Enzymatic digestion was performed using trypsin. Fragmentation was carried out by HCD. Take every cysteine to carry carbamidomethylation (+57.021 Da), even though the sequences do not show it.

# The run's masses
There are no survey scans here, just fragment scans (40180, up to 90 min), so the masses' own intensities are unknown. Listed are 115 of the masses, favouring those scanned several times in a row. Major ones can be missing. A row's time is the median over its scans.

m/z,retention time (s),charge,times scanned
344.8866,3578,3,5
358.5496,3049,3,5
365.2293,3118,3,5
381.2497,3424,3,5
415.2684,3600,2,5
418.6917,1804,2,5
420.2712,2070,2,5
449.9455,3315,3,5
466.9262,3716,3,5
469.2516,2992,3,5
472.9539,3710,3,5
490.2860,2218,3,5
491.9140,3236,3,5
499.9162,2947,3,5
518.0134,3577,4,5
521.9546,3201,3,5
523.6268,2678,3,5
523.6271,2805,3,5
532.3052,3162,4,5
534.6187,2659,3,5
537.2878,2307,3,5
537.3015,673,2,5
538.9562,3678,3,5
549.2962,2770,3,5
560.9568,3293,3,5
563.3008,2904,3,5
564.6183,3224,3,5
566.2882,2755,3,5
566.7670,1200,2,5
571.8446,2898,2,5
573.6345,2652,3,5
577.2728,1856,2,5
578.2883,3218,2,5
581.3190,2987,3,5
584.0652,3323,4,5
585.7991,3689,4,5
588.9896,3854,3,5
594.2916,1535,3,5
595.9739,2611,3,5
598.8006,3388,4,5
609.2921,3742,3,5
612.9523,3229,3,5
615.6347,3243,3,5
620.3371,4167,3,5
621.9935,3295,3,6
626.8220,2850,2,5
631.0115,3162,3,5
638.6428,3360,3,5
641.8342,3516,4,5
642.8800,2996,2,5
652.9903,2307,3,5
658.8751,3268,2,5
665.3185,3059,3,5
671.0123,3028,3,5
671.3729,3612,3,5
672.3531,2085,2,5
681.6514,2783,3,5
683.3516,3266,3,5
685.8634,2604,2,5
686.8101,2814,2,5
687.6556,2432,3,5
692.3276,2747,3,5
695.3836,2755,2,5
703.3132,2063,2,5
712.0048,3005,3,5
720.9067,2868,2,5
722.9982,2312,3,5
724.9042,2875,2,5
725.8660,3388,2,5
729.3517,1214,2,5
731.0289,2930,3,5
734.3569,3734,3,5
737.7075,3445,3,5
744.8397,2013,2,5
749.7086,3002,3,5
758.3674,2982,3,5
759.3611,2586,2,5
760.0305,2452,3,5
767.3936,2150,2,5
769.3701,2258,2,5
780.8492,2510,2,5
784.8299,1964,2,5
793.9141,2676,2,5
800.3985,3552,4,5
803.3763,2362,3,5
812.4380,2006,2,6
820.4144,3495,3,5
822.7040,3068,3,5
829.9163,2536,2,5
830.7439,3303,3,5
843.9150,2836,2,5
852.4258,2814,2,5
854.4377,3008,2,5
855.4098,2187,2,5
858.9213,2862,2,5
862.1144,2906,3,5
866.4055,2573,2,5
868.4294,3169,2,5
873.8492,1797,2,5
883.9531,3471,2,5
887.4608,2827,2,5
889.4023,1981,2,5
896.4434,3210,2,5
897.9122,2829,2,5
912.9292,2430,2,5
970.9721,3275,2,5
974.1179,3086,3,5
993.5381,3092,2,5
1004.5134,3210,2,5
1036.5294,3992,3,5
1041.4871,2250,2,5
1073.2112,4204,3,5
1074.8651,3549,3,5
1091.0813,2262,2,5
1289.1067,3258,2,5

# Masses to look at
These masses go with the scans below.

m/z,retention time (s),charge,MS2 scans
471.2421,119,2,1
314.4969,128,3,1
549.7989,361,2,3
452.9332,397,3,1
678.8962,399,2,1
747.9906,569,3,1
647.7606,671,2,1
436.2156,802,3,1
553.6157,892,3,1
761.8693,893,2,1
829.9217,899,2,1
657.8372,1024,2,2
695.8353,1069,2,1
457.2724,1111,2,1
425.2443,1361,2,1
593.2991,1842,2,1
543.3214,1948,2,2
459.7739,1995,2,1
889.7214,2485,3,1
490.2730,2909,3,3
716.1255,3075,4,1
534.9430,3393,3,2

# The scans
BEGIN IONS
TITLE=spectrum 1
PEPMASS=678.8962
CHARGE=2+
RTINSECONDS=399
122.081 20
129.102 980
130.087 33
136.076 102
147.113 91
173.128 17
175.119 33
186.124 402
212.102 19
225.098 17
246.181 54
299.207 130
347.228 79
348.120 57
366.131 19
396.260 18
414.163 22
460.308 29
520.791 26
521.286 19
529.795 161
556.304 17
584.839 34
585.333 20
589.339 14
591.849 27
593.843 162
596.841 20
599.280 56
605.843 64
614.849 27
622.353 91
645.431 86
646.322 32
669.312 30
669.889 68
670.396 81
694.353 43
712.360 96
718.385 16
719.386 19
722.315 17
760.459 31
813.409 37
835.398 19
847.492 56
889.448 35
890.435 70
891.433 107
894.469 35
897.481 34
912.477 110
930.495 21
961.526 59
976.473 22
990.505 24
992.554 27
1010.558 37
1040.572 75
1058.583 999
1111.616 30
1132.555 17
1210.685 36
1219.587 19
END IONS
Peak annotations: y1-H2O at 129.102 | y1-NH3 at 130.087 | y1 at 147.113 | internal GK at 186.124 | internal PN at 212.102 | y2 at 246.181 | b3 at 299.207 | y3 at 347.228 | b4 at 396.260 | internal PNSD at 414.163 | y4 at 460.308 | y10-H2O^2 at 520.791 | y10-NH3^2 at 521.286 | y10^2 at 529.795 | b11^2 at 556.304 | y11-H2O^2 at 584.839 | y11-NH3^2 at 585.333 | y11^2 at 593.843 | b12-H2O^2 at 596.841 | internal PNSDGK at 599.280 | b12^2 at 605.843 | y12^2 at 622.353 | y6 at 645.431 | prec-H2O^2 at 669.889 | prec-H2O^2 iso1 at 670.396 | b7-H2O at 694.353 | b7 at 712.360 | y7 at 760.459 | y8 at 847.492 | b9 at 897.481 | y9 at 961.526 | b10-H2O at 992.554 | b10 at 1010.558 | y10-H2O at 1040.572 | y10 at 1058.583 | b11 at 1111.616 | b12 at 1210.685
Suggested sequence: LGKPNSDGKITVK
Certainty: secure, 99%

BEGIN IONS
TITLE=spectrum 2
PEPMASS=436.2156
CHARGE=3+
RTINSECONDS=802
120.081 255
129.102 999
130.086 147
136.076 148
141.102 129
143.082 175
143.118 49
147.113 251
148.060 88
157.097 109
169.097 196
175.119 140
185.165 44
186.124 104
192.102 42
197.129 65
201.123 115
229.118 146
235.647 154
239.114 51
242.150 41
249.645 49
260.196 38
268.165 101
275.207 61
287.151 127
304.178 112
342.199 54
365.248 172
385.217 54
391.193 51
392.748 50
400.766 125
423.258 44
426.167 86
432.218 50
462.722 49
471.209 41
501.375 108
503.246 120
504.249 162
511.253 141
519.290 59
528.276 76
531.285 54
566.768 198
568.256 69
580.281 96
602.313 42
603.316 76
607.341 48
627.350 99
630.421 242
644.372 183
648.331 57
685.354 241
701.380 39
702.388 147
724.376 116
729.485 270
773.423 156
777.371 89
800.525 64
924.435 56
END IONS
Peak annotations: imm(F) at 120.081 | a2 at 129.102 | b2 at 157.097 | y1 at 175.119 | y3 at 391.193 | y7^2 at 462.722 | y8^2 at 511.253 | y4 at 519.290 | b10^2 at 566.768 | y5 at 648.331 | y6 at 777.371 | y7 at 924.435
Suggested sequence: GVEPFEEKTDR
Certainty: secure, 99%
Probably co-isolated: AAVELIKK [z=2] - b2 at 143.082 | y1 at 147.113 | b3 at 242.150 | y2 at 275.207 | y4 at 501.375 | y5 at 630.421 | y6 at 729.485 | y7 at 800.525

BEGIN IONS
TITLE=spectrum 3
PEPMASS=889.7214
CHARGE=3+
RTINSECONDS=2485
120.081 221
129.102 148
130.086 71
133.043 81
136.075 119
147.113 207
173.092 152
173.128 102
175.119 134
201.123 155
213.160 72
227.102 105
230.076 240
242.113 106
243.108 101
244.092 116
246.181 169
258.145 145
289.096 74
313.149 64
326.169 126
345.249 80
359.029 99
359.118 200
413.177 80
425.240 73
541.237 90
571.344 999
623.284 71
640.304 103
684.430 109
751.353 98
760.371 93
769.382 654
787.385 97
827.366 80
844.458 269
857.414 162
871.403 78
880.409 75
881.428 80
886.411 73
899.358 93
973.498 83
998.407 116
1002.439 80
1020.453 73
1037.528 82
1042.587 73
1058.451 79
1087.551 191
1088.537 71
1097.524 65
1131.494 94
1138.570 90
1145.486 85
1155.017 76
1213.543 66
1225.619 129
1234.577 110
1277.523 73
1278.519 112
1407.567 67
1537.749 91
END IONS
Peak annotations: imm(F) at 120.081 | y1-H2O at 129.102 | y1-NH3 at 130.086 | imm(C(cam)) at 133.043 | y1 at 147.113 | y3^2 at 173.128 | internal PE at 227.102 | b2 at 230.076 | internal P(+15.99)Q at 242.113 | internal NQ at 243.108 | internal NE at 244.092 | y2 at 246.181 | internal CQ at 289.096 | internal PEV at 326.169 | y3 at 345.249 | b3 at 359.118 | internal P(+15.99)QGN at 413.177 | internal PEVV at 425.240 | internal P(+15.99)QGNQ at 541.237 | y5 at 571.344 | internal P(+15.99)QGNQV at 640.304 | y6 at 684.430 | y7 at 844.458 | b8 at 899.358 | y8 at 973.498 | b9 at 998.407 | y9 at 1087.551 | b10 at 1145.486 | y19^2 at 1155.017 | y10 at 1234.577
Suggested sequence: NDEP(+15.99)QGNQVFCQM(+15.99)NECIPEVVK
Certainty: favoured, 70%

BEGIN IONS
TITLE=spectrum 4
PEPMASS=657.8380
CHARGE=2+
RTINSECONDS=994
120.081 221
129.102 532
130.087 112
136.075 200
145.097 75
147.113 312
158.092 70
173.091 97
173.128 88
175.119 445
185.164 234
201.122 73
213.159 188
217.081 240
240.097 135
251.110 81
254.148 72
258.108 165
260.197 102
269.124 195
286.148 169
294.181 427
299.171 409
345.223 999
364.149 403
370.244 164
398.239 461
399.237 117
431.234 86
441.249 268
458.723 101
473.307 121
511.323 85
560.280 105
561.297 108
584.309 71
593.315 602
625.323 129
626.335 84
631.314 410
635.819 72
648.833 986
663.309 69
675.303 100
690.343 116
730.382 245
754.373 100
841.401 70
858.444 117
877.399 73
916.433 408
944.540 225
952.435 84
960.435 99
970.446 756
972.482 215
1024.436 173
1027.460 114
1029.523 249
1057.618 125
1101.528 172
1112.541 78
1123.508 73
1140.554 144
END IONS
Peak annotations: y1-NH3 at 158.092 | y1 at 175.119 | internal TD at 217.081 | b2-NH3 at 269.124 | b2 at 286.148 | y3 at 345.223 | b3 at 399.237 | y8^2 at 458.723 | y5 at 561.297 | y10-H2O^2 at 584.309 | y10^2 at 593.315 | b5 at 625.323 | prec-H2O^2 at 648.833 | y6 at 690.343 | b6 at 754.373 | y8 at 916.433 | b8-H2O at 952.435 | b8 at 970.446 | b9 at 1027.460 | y9 at 1029.523 | b10-NH3 at 1123.508 | b10 at 1140.554
Suggested sequence: ERLPEETDGLR
Certainty: secure, 99%
Probably co-isolated: VLENQVAEANAR [z=2] - b2 at 213.159 | y4 at 431.234 | y5 at 560.280 | y6 at 631.314 | y7 at 730.382 | y8 at 858.444 | y9 at 972.482 | y10 at 1101.528

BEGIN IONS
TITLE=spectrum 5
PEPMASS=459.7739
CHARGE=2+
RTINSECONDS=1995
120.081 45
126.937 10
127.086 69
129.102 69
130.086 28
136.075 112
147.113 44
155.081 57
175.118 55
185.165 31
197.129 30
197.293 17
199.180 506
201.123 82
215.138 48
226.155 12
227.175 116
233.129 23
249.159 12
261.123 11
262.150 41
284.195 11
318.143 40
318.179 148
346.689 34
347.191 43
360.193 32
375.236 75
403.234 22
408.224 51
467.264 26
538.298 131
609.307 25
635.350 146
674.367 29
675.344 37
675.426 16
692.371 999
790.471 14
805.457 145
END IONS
Peak annotations: internal GP-CO at 127.086 | imm(Y) at 136.075 | internal GP at 155.081 | y1 at 175.118 | a2 at 199.180 | internal LS at 201.123 | b2 at 227.175 | internal PY-CO at 233.129 | internal PY at 261.123 | y2 at 262.150 | b3 at 284.195 | internal GPY at 318.143 | y5^2 at 318.179 | y6^2 at 346.689 | y3 at 375.236 | y7^2 at 403.234 | y4 at 538.298 | y5 at 635.350 | y6-H2O at 674.367 | y6-NH3 at 675.344 | y6 at 692.371 | y7 at 805.457
Suggested sequence: LLGPYLSR
Certainty: secure, 98%

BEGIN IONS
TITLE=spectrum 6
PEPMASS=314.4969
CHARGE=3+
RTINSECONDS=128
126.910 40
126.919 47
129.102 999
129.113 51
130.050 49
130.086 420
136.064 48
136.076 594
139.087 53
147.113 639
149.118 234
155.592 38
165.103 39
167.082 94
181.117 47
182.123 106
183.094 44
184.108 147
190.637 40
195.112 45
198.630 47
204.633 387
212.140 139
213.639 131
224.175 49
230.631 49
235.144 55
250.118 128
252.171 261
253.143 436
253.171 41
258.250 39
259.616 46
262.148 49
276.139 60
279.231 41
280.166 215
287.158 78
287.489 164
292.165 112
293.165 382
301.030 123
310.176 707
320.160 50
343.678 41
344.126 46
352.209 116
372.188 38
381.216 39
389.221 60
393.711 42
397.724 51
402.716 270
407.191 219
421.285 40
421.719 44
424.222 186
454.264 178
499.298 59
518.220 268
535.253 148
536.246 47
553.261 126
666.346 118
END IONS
Peak annotations: y1-H2O at 129.102 | y1-NH3 at 130.086 | imm(Y) at 136.076 | y1 at 147.113 | y2^2 at 155.592 | b3^2 at 195.112 | b2-CH4SO at 212.140 | b2 at 276.139 | y2-H2O at 292.165 | prec-CH4SO^3 at 293.165 | y2 at 310.176 | b3 at 389.221 | y6^2 at 397.724 | y3-NH3 at 407.191 | y3 at 424.222 | b4-CH4SO at 454.264 | y4-H2O at 535.253 | y4 at 553.261 | y5 at 666.346
Suggested sequence: M(+15.99)KIENYK
Certainty: secure, 99%

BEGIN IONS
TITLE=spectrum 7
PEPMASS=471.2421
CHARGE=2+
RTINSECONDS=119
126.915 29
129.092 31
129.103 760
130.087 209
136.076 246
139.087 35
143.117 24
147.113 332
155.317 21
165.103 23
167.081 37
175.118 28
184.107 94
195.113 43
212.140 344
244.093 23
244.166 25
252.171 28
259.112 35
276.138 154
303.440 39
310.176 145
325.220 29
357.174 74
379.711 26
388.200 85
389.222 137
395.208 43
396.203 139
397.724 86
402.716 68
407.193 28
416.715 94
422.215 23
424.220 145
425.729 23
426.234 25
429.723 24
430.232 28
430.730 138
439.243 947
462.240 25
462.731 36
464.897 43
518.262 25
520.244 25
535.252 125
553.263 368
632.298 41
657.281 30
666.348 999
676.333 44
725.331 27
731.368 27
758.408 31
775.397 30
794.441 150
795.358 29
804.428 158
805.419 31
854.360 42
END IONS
Same neutral mass as scan 6, at another charge and at about the same time. Shared peaks include scan 6's b2, b3, y1, y2, y3, y4, y5 and y6^2.
Peak annotations: y1-H2O at 129.103 | y1-NH3 at 130.087 | imm(Y) at 136.076 | y1 at 147.113 | b2-CH4SO at 212.140 | internal EN at 244.093 | b2-NH3 at 259.112 | b2 at 276.138 | y2 at 310.176 | internal IEN at 357.174 | b3 at 389.222 | y6^2 at 397.724 | y3-NH3 at 407.193 | y3 at 424.220 | prec-CH4SO^2 at 439.243 | prec-H2O^2 at 462.240 | prec-NH3^2 at 462.731 | b4 at 518.262 | y4-H2O at 535.252 | y4 at 553.263 | b5 at 632.298 | y5 at 666.348 | b6-CH4SO at 731.368 | y6 at 794.441 | b6 at 795.358
Suggested sequence: M(+15.99)KIENYK
Certainty: secure, 99%

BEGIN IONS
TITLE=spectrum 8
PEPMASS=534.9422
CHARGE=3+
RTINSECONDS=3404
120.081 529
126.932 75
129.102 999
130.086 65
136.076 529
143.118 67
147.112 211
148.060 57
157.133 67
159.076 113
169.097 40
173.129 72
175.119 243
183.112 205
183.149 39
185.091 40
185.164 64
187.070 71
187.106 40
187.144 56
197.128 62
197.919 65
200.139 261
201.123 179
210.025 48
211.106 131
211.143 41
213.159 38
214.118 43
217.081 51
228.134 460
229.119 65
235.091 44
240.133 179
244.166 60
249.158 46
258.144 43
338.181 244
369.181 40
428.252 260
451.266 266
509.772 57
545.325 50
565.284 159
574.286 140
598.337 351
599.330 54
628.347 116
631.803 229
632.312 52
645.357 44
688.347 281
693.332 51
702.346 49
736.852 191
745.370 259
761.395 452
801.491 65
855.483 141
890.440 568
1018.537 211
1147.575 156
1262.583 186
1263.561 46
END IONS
Peak annotations: imm(F) at 120.081 | imm(Y) at 136.076 | y1 at 175.119 | a2 at 200.139 | internal LD-CO at 201.123 | b2-NH3 at 211.106 | b2 at 228.134 | internal LD at 229.119 | internal EK-H2O at 240.133 | internal EK at 258.144 | y2 at 338.181 | y3 at 451.266 | y7^2 at 509.772 | y8-H2O^2 at 565.284 | y8^2 at 574.286 | y4 at 598.337 | y9^2 at 631.803 | y10^2 at 688.347 | y11-NH3^2 at 736.852 | y11^2 at 745.370 | y5 at 761.395 | y6 at 890.440 | y7 at 1018.537 | y8 at 1147.575 | y9 at 1262.583
Suggested sequence: INLDEKEYFIYR
Certainty: secure, 99%

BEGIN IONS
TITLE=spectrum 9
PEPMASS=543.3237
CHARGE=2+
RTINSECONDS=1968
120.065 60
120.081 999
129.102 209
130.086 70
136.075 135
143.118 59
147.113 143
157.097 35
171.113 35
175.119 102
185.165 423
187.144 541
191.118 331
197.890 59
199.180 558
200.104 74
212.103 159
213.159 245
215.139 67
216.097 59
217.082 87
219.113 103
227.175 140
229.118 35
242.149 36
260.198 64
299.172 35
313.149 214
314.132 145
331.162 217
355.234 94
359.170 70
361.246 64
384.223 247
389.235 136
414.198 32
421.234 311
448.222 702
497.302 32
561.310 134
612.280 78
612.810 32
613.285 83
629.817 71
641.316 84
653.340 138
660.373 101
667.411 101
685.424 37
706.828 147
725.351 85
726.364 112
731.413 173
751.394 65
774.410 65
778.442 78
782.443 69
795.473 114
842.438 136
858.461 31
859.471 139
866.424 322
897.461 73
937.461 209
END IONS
Peak annotations: y1-H2O at 129.102 | y1-NH3 at 130.086 | y1 at 147.113 | a2 at 199.180 | b2 at 227.175 | internal QAV at 299.172 | b3 at 355.234 | y4-CH4SO at 384.223 | y4 at 448.222 | y5 at 561.310 | y6 at 660.373 | y7-CH4SO at 667.411 | y7 at 731.413 | y8-CH4SO at 795.473 | y8-NH3 at 842.438 | y8 at 859.471
Suggested sequence: LIQAVLPGM(+15.99)K
Certainty: secure, 99%
Probably co-isolated: FADENFTLK [z=2] - b2 at 219.113 | y2 at 260.198 | y3 at 361.246 | y6 at 751.394 | y7 at 866.424 | y8 at 937.461

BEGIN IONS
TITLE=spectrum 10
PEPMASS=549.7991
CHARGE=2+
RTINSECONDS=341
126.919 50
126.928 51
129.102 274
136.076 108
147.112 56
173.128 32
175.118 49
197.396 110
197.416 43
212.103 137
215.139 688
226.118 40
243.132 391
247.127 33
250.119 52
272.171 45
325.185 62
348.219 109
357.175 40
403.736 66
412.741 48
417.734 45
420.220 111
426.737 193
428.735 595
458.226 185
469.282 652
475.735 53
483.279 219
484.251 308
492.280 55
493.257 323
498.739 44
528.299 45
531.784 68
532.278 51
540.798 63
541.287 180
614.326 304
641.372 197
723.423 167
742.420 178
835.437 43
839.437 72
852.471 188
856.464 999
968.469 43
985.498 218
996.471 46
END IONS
Peak annotations: internal PN at 212.103 | a2 at 215.139 | b2 at 243.132 | y2 at 247.127 | internal PNI at 325.185 | b3 at 357.175 | b7-H2O^2 at 417.734 | y7-NH3^2 at 420.220 | b7^2 at 426.737 | y7^2 at 428.735 | y4 at 458.226 | b8^2 at 483.279 | y8-H2O^2 at 484.251 | y8^2 at 493.257 | prec-H2O^2 at 540.798 | prec-NH3^2 at 541.287 | y5 at 614.326 | b5 at 641.372 | y6 at 742.420 | b7-NH3 at 835.437 | y7-NH3 at 839.437 | b7 at 852.471 | y7 at 856.464 | y8-NH3 at 968.469 | y8 at 985.498
Suggested sequence: LENKRPNID
Certainty: secure, 99%

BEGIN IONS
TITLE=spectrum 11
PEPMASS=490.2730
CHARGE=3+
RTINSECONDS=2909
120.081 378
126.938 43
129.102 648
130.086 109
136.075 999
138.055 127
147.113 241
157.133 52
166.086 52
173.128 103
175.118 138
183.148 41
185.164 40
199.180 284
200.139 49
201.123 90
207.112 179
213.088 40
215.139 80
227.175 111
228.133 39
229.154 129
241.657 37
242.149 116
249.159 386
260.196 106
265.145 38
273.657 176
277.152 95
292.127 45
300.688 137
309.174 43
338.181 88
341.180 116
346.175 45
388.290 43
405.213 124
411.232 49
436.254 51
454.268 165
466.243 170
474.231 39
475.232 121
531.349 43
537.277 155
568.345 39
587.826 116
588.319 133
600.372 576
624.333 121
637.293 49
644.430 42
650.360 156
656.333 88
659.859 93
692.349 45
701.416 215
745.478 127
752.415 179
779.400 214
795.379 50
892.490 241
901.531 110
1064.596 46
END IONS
Peak annotations: y1-H2O at 129.102 | y1-NH3 at 130.086 | imm(Y) at 136.075 | y1 at 147.113 | a2 at 249.159 | y2 at 260.196 | b2 at 277.152 | y5^2 at 300.688 | internal PDK at 341.180 | y3 at 388.290 | b3 at 405.213 | internal PDKI at 454.268 | y10-H2O^2 at 587.826 | y10-NH3^2 at 588.319 | y5 at 600.372 | b5-H2O at 637.293 | y6 at 701.416 | y8 at 901.531 | y9 at 1064.596
Suggested sequence: YLQYSITPDKIK
Certainty: secure, 99%
Probably co-isolated: AM(+15.99)KQVAGSM(+15.99)KLELAQYR [z=4] - y1 at 175.118 | y2 at 338.181 | y3 at 466.243 | b4 at 475.232 | y4 at 537.277 | y5 at 650.360 | y6 at 779.400 | y7 at 892.490

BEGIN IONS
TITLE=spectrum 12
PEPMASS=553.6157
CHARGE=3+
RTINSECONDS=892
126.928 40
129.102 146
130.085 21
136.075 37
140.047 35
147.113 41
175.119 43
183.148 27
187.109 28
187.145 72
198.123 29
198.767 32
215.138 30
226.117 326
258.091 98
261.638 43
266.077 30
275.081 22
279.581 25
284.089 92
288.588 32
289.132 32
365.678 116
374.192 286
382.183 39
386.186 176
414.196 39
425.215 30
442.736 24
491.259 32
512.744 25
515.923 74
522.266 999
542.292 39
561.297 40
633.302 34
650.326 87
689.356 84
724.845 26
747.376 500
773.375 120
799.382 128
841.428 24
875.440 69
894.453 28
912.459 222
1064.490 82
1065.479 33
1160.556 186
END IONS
Peak annotations: imm(Y) at 136.075 | y1 at 175.119 | a2 at 183.148 | internal PQ-CO at 198.123 | internal PQ at 226.117 | internal PC at 258.091 | y4^2 at 261.638 | internal CK at 289.132 | y6-NH3^2 at 365.678 | y6^2 at 374.192 | internal PCK at 386.186 | internal PSTGA at 414.196 | y3 at 425.215 | y14^3 at 515.923 | y4 at 522.266 | y5-NH3 at 633.302 | y5 at 650.326 | y13^2 at 724.845 | y6 at 747.376 | y14^2 at 773.375 | b8 at 841.428 | y8 at 875.440 | b9-H2O at 894.453 | b9 at 912.459 | y11 at 1160.556
Suggested sequence: LPCKPSTGAPQPSYR
Certainty: secure, 99%

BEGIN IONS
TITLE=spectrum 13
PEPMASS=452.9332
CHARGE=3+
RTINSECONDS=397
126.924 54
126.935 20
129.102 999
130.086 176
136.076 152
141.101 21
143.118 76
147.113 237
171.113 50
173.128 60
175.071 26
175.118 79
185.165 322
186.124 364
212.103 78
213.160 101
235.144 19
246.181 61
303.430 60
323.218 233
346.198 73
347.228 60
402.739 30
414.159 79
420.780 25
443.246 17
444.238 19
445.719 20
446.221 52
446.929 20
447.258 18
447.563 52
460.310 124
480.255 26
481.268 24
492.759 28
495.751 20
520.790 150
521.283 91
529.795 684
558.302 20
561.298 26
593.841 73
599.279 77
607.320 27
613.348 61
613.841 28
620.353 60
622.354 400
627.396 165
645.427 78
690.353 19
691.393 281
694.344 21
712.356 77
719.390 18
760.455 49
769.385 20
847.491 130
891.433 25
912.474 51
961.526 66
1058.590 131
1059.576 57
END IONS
Same neutral mass as scan 1, in a different charge state and at about the same time. Recurring here: scan 1's y6, y7, y8, y9, y10, y10^2, y11^2 and y12^2.
Peak annotations: y1-H2O at 129.102 | y1-NH3 at 130.086 | b3-H2O^2 at 141.101 | a2 at 143.118 | y1 at 147.113 | b2 at 171.113 | internal GK at 186.124 | internal PN at 212.103 | y2 at 246.181 | y6^2 at 323.218 | y3 at 347.228 | internal PNSD at 414.159 | prec-H2O^3 at 446.929 | prec-NH3^3 at 447.258 | y4 at 460.310 | y9^2 at 481.268 | y10-H2O^2 at 520.790 | y10-NH3^2 at 521.283 | y10^2 at 529.795 | y11^2 at 593.841 | internal PNSDGK at 599.279 | y12-H2O^2 at 613.348 | y12-NH3^2 at 613.841 | y12^2 at 622.354 | y6 at 645.427 | b7-H2O at 694.344 | b7 at 712.356 | y7 at 760.455 | b8 at 769.385 | y8 at 847.491 | y9 at 961.526 | y10 at 1058.590
Suggested sequence: LGKPNSDGKITVK
Certainty: secure, 99%

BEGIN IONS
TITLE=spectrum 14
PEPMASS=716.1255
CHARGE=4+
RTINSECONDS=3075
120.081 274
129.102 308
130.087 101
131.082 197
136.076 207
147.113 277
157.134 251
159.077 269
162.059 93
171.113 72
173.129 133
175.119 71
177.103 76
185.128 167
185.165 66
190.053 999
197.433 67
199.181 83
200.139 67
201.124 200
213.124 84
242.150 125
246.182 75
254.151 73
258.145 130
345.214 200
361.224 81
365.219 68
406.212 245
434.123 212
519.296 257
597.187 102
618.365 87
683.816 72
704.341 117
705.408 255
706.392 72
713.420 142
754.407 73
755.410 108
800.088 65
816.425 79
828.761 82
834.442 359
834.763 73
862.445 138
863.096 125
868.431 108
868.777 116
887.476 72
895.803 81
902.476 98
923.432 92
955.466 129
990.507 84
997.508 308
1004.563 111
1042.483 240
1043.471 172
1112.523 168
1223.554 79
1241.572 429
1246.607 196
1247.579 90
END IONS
Peak annotations: no assignments
Suggested sequence: unidentified

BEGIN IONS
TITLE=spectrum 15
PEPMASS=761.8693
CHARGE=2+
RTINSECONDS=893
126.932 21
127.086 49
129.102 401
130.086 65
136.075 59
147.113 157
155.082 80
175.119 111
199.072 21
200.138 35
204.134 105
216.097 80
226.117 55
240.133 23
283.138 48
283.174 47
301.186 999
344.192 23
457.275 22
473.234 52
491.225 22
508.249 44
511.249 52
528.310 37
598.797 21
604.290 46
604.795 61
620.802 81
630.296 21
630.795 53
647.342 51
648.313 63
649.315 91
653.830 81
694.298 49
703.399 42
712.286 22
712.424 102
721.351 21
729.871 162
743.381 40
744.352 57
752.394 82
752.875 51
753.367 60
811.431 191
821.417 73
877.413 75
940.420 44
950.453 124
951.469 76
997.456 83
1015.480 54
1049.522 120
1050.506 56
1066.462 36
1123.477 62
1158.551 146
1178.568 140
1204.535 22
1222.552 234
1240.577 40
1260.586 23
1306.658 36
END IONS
Peak annotations: a2 at 127.086 | y1-H2O at 129.102 | y1-NH3 at 130.086 | y1 at 147.113 | b2 at 155.082 | y2 at 204.134 | b3 at 226.117 | b4 at 283.138 | y3-H2O at 283.174 | y3 at 301.186 | y5 at 457.275 | b6-NH3 at 491.225 | b6 at 508.249 | internal PGEAGV at 511.249 | y6 at 528.310 | y13^2 at 620.802 | y14^2 at 649.315 | b8-H2O at 694.298 | prec-CH4SO^2 at 729.871 | prec-H2O^2 at 752.875 | prec-NH3^2 at 753.367 | y9 at 811.431 | y11 at 1015.480 | b12 at 1066.462 | b13 at 1123.477 | b14-CH4SO at 1158.551 | b14-H2O at 1204.535 | b14 at 1222.552 | y13 at 1240.577
Suggested sequence: GPAGPQGM(+15.99)PGEAGVPGK
Certainty: secure, 99%

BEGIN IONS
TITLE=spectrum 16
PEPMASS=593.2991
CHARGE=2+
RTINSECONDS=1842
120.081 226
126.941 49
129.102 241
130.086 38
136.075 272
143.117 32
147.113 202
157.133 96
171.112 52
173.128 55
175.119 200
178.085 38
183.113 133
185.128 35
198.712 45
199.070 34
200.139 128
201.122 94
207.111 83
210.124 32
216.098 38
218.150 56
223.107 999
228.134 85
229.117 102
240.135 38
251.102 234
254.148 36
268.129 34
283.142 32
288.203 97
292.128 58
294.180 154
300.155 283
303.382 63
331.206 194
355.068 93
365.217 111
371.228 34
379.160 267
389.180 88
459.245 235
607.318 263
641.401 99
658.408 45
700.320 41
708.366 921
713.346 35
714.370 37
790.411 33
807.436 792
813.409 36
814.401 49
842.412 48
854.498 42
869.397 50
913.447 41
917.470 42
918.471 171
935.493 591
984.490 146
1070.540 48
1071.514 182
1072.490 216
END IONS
Peak annotations: imm(F) at 120.081 | imm(Y) at 136.075 | internal VT-CO at 173.128 | y1 at 175.119 | internal VT-H2O at 183.113 | internal QV-CO at 200.139 | internal VT at 201.122 | a2 at 223.107 | internal QV at 228.134 | b2 at 251.102 | internal YQ at 292.128 | y3 at 331.206 | b3 at 379.160 | y8-H2O^2 at 459.245 | y5 at 607.318 | y6 at 708.366 | y7-NH3 at 790.411 | y7 at 807.436 | y8-NH3 at 918.471 | y8 at 935.493
Suggested sequence: SYQVTFEGVR
Certainty: probable, 95%

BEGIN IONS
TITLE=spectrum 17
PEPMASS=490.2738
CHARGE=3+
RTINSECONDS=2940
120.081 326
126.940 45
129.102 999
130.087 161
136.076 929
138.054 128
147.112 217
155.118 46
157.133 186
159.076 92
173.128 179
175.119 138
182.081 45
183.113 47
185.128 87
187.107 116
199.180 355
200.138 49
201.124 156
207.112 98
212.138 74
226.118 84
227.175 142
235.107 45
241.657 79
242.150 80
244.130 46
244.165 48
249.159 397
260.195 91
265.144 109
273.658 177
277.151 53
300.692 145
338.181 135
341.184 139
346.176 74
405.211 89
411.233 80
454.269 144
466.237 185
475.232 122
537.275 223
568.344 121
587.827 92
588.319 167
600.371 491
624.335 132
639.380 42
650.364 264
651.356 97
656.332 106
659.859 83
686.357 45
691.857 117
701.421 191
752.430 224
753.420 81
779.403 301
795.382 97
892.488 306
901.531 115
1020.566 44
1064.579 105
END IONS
The same precursor as scan 11. The peaks in common include that scan's b3, y1, y2, y5, y5^2, y6, y8 and y9.
Peak annotations: y1-H2O at 129.102 | y1-NH3 at 130.087 | imm(Y) at 136.076 | y1 at 147.112 | a2 at 249.159 | y2 at 260.195 | b2 at 277.151 | y5^2 at 300.692 | b3 at 405.211 | y10-H2O^2 at 587.827 | y10-NH3^2 at 588.319 | y5 at 600.371 | y6 at 701.421 | y8 at 901.531 | y9 at 1064.579
Suggested sequence: YLQYSITPDKIK
Certainty: secure, 99%
Probably co-isolated: AM(+15.99)KQVAGSM(+15.99)KLELAQYR [z=4] - y1 at 175.119 | y2 at 338.181 | y3 at 466.237 | b4 at 475.232 | y4 at 537.275 | y5 at 650.364 | y6 at 779.403 | y7 at 892.488

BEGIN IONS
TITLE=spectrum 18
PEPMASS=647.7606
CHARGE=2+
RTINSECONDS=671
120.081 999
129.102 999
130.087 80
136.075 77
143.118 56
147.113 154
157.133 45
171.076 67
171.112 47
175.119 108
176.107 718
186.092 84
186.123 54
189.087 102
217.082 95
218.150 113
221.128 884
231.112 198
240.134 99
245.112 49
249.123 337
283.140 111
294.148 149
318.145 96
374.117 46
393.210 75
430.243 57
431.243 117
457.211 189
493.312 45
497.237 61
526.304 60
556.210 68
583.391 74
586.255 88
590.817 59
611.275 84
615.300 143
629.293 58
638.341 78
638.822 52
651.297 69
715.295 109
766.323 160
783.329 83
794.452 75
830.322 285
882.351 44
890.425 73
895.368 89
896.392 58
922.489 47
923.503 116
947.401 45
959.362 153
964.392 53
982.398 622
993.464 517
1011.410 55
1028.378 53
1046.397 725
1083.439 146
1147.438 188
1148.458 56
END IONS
Peak annotations: imm(F) at 120.081 | y1-H2O at 129.102 | y1-NH3 at 130.087 | imm(Y) at 136.075 | y1 at 147.113 | internal TS-H2O at 171.076 | internal TS at 189.087 | internal SE at 217.082 | a2 at 221.128 | b2-H2O at 231.112 | b2 at 249.123 | y2 at 294.148 | b3-H2O at 318.145 | internal EDE at 374.117 | y3-CH4SO at 393.210 | y3 at 457.211 | y4 at 586.255 | y5-CH4SO at 651.297 | y5 at 715.295 | y6-CH4SO at 766.323 | y6 at 830.322 | y7-CH4SO at 895.368 | y7 at 959.362 | y8-CH4SO at 982.398 | y8-H2O at 1028.378 | y8 at 1046.397 | y9-CH4SO at 1083.439 | y9 at 1147.438
Suggested sequence: FTSEDEEYM(+15.99)K
Certainty: secure, 99%

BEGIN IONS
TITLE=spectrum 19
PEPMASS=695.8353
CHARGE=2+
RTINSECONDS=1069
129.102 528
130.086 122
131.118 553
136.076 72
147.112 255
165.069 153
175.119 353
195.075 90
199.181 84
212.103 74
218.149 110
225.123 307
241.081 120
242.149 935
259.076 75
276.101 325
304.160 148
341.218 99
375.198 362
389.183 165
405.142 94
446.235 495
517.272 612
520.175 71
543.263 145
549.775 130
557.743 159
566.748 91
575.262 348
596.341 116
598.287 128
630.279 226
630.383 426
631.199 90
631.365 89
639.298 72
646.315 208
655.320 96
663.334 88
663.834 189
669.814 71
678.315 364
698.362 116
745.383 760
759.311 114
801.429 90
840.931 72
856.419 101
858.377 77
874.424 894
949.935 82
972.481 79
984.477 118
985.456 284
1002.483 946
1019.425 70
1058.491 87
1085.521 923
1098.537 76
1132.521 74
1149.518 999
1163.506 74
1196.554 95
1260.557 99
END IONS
Peak annotations: no assignments
Suggested sequence: unassigned

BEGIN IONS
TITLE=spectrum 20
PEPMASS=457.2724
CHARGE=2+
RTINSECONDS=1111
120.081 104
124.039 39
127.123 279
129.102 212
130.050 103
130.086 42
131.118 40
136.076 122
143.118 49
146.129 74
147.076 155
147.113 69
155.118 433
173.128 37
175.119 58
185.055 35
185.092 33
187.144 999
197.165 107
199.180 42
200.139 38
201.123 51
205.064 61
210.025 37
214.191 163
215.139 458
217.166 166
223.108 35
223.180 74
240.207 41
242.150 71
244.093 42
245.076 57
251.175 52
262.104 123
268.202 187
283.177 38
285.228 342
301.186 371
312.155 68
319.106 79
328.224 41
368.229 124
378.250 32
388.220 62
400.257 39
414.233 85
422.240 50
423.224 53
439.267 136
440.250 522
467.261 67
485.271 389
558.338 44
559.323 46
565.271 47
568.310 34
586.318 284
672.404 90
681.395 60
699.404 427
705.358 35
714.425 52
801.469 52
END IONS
Peak annotations: y1-H2O at 129.102 | y1-NH3 at 130.086 | y1 at 147.113 | a2 at 187.144 | b2 at 215.139 | y3-H2O at 283.177 | y3 at 301.186 | b3 at 328.224 | y4 at 388.220 | y5-H2O at 467.261 | y5 at 485.271 | y6-H2O at 568.310 | y6 at 586.318 | y7-H2O at 681.395 | y7 at 699.404
Suggested sequence: TLITPSPGK
Certainty: secure, 99%

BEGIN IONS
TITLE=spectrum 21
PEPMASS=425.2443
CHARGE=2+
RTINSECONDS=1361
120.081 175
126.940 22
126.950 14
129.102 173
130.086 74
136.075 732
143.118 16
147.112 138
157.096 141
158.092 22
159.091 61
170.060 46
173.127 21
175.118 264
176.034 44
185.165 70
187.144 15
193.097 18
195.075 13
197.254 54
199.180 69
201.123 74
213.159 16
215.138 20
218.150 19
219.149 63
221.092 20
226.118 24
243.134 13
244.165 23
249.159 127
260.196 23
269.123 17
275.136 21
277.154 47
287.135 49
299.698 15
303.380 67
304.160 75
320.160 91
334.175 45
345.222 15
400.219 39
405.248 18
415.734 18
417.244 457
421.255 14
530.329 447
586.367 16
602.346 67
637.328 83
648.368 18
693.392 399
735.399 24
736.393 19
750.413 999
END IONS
Peak annotations: a2 at 129.102 | imm(Y) at 136.075 | b2 at 157.096 | y1-NH3 at 158.092 | y1 at 175.118 | internal GY-CO at 193.097 | internal IE-CO at 215.138 | internal GY at 221.092 | internal IE at 243.134 | internal YI-CO at 249.159 | internal YI at 277.154 | y2-NH3 at 287.135 | y2 at 304.160 | b3 at 320.160 | internal GYI at 334.175 | y3-NH3 at 400.219 | y3 at 417.244 | y4 at 530.329 | y5 at 693.392 | y6 at 750.413
Suggested sequence: VGYIIER
Certainty: secure, 99%

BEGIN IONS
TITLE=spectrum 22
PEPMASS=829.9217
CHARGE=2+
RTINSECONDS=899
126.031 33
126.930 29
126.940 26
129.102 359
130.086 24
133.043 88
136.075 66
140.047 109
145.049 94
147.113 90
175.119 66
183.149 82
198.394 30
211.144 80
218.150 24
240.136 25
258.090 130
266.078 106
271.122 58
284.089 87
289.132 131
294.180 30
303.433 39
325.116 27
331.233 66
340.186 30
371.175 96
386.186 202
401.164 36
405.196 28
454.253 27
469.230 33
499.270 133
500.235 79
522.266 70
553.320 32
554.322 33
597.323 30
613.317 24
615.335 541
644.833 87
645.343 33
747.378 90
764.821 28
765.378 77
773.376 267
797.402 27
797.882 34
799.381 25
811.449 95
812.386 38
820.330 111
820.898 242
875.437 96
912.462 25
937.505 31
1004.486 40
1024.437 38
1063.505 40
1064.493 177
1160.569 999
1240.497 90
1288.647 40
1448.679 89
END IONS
Same neutral mass as scan 12, in a different charge state and at about the same time. The peaks in common include that scan's b9, y1, y4, y6, y8, y11 and y14^2.
Peak annotations: imm(C(cam)) at 133.043 | imm(Y) at 136.075 | y1 at 175.119 | a2 at 183.149 | b2 at 211.144 | b3 at 371.175 | internal PCK at 386.186 | b4 at 499.270 | y4 at 522.266 | y12^2 at 644.833 | y6 at 747.378 | y14^2 at 773.376 | y8 at 875.437 | b9 at 912.462 | y11 at 1160.569
Suggested sequence: LPCKPSTGAPQPSYR
Certainty: secure, 99%

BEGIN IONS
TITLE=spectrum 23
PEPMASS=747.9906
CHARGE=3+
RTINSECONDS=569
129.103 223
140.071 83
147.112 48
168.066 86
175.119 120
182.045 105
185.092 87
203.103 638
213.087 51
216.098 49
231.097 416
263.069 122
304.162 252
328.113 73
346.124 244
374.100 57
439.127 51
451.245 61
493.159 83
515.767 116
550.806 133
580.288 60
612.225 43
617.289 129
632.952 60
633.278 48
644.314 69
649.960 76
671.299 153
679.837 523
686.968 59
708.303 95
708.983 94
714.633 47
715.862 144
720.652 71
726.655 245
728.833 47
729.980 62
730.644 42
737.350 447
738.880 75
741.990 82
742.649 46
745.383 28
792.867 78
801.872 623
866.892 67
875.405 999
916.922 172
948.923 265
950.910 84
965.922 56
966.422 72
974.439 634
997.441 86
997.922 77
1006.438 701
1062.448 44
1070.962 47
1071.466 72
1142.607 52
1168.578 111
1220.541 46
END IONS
Peak annotations: y1 at 175.119 | internal PS at 185.092 | a2 at 203.103 | b2-H2O at 213.087 | b2 at 231.097 | internal DM(+15.99) at 263.069 | y2 at 304.162 | b3-H2O at 328.113 | b3 at 346.124 | y7^2 at 451.245 | b4 at 493.159 | y8^2 at 515.767 | y9^2 at 580.288 | y5 at 617.289 | y15^3 at 632.952 | y10^2 at 644.314 | y11^2 at 679.837 | prec-CH4SO^3 at 726.655 | y12-NH3^2 at 728.833 | y12^2 at 737.350 | prec-H2O^3 at 741.990 | y6 at 745.383 | y13-H2O^2 at 792.867 | y13^2 at 801.872 | y14-NH3^2 at 866.892 | y14^2 at 875.405 | y15-CH4SO^2 at 916.922 | y15^2 at 948.923 | y16-CH4SO^2 at 974.439 | y16-NH3^2 at 997.922 | y16^2 at 1006.438 | y17-NH3^2 at 1062.448 | y17^2 at 1070.962 | y17^2 iso1 at 1071.466
Suggested sequence: TEDM(+15.99)FEDAQEERKPSEER
Certainty: secure, 99%

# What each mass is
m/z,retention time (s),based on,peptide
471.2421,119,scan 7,M(+15.99)KIENYK
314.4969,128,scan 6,M(+15.99)KIENYK
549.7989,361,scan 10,LENKRPNID
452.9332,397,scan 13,LGKPNSDGKITVK
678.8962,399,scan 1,LGKPNSDGKITVK
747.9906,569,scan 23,TEDM(+15.99)FEDAQEERKPSEER
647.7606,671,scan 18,FTSEDEEYM(+15.99)K
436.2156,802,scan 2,GVEPFEEKTDR
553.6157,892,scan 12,LPCKPSTGAPQPSYR
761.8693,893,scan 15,GPAGPQGM(+15.99)PGEAGVPGK
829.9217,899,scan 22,LPCKPSTGAPQPSYR
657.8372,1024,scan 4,ERLPEETDGLR
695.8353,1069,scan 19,unknown
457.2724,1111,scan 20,TLITPSPGK
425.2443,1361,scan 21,VGYIIER
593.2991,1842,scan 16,SYQVTFEGVR
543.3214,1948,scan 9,LIQAVLPGM(+15.99)K
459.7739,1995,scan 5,LLGPYLSR
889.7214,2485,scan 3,NDEP(+15.99)QGNQVFCQM(+15.99)NECIPEVVK (uncertain)
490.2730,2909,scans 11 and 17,YLQYSITPDKIK
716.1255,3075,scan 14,unknown
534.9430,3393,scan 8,INLDEKEYFIYR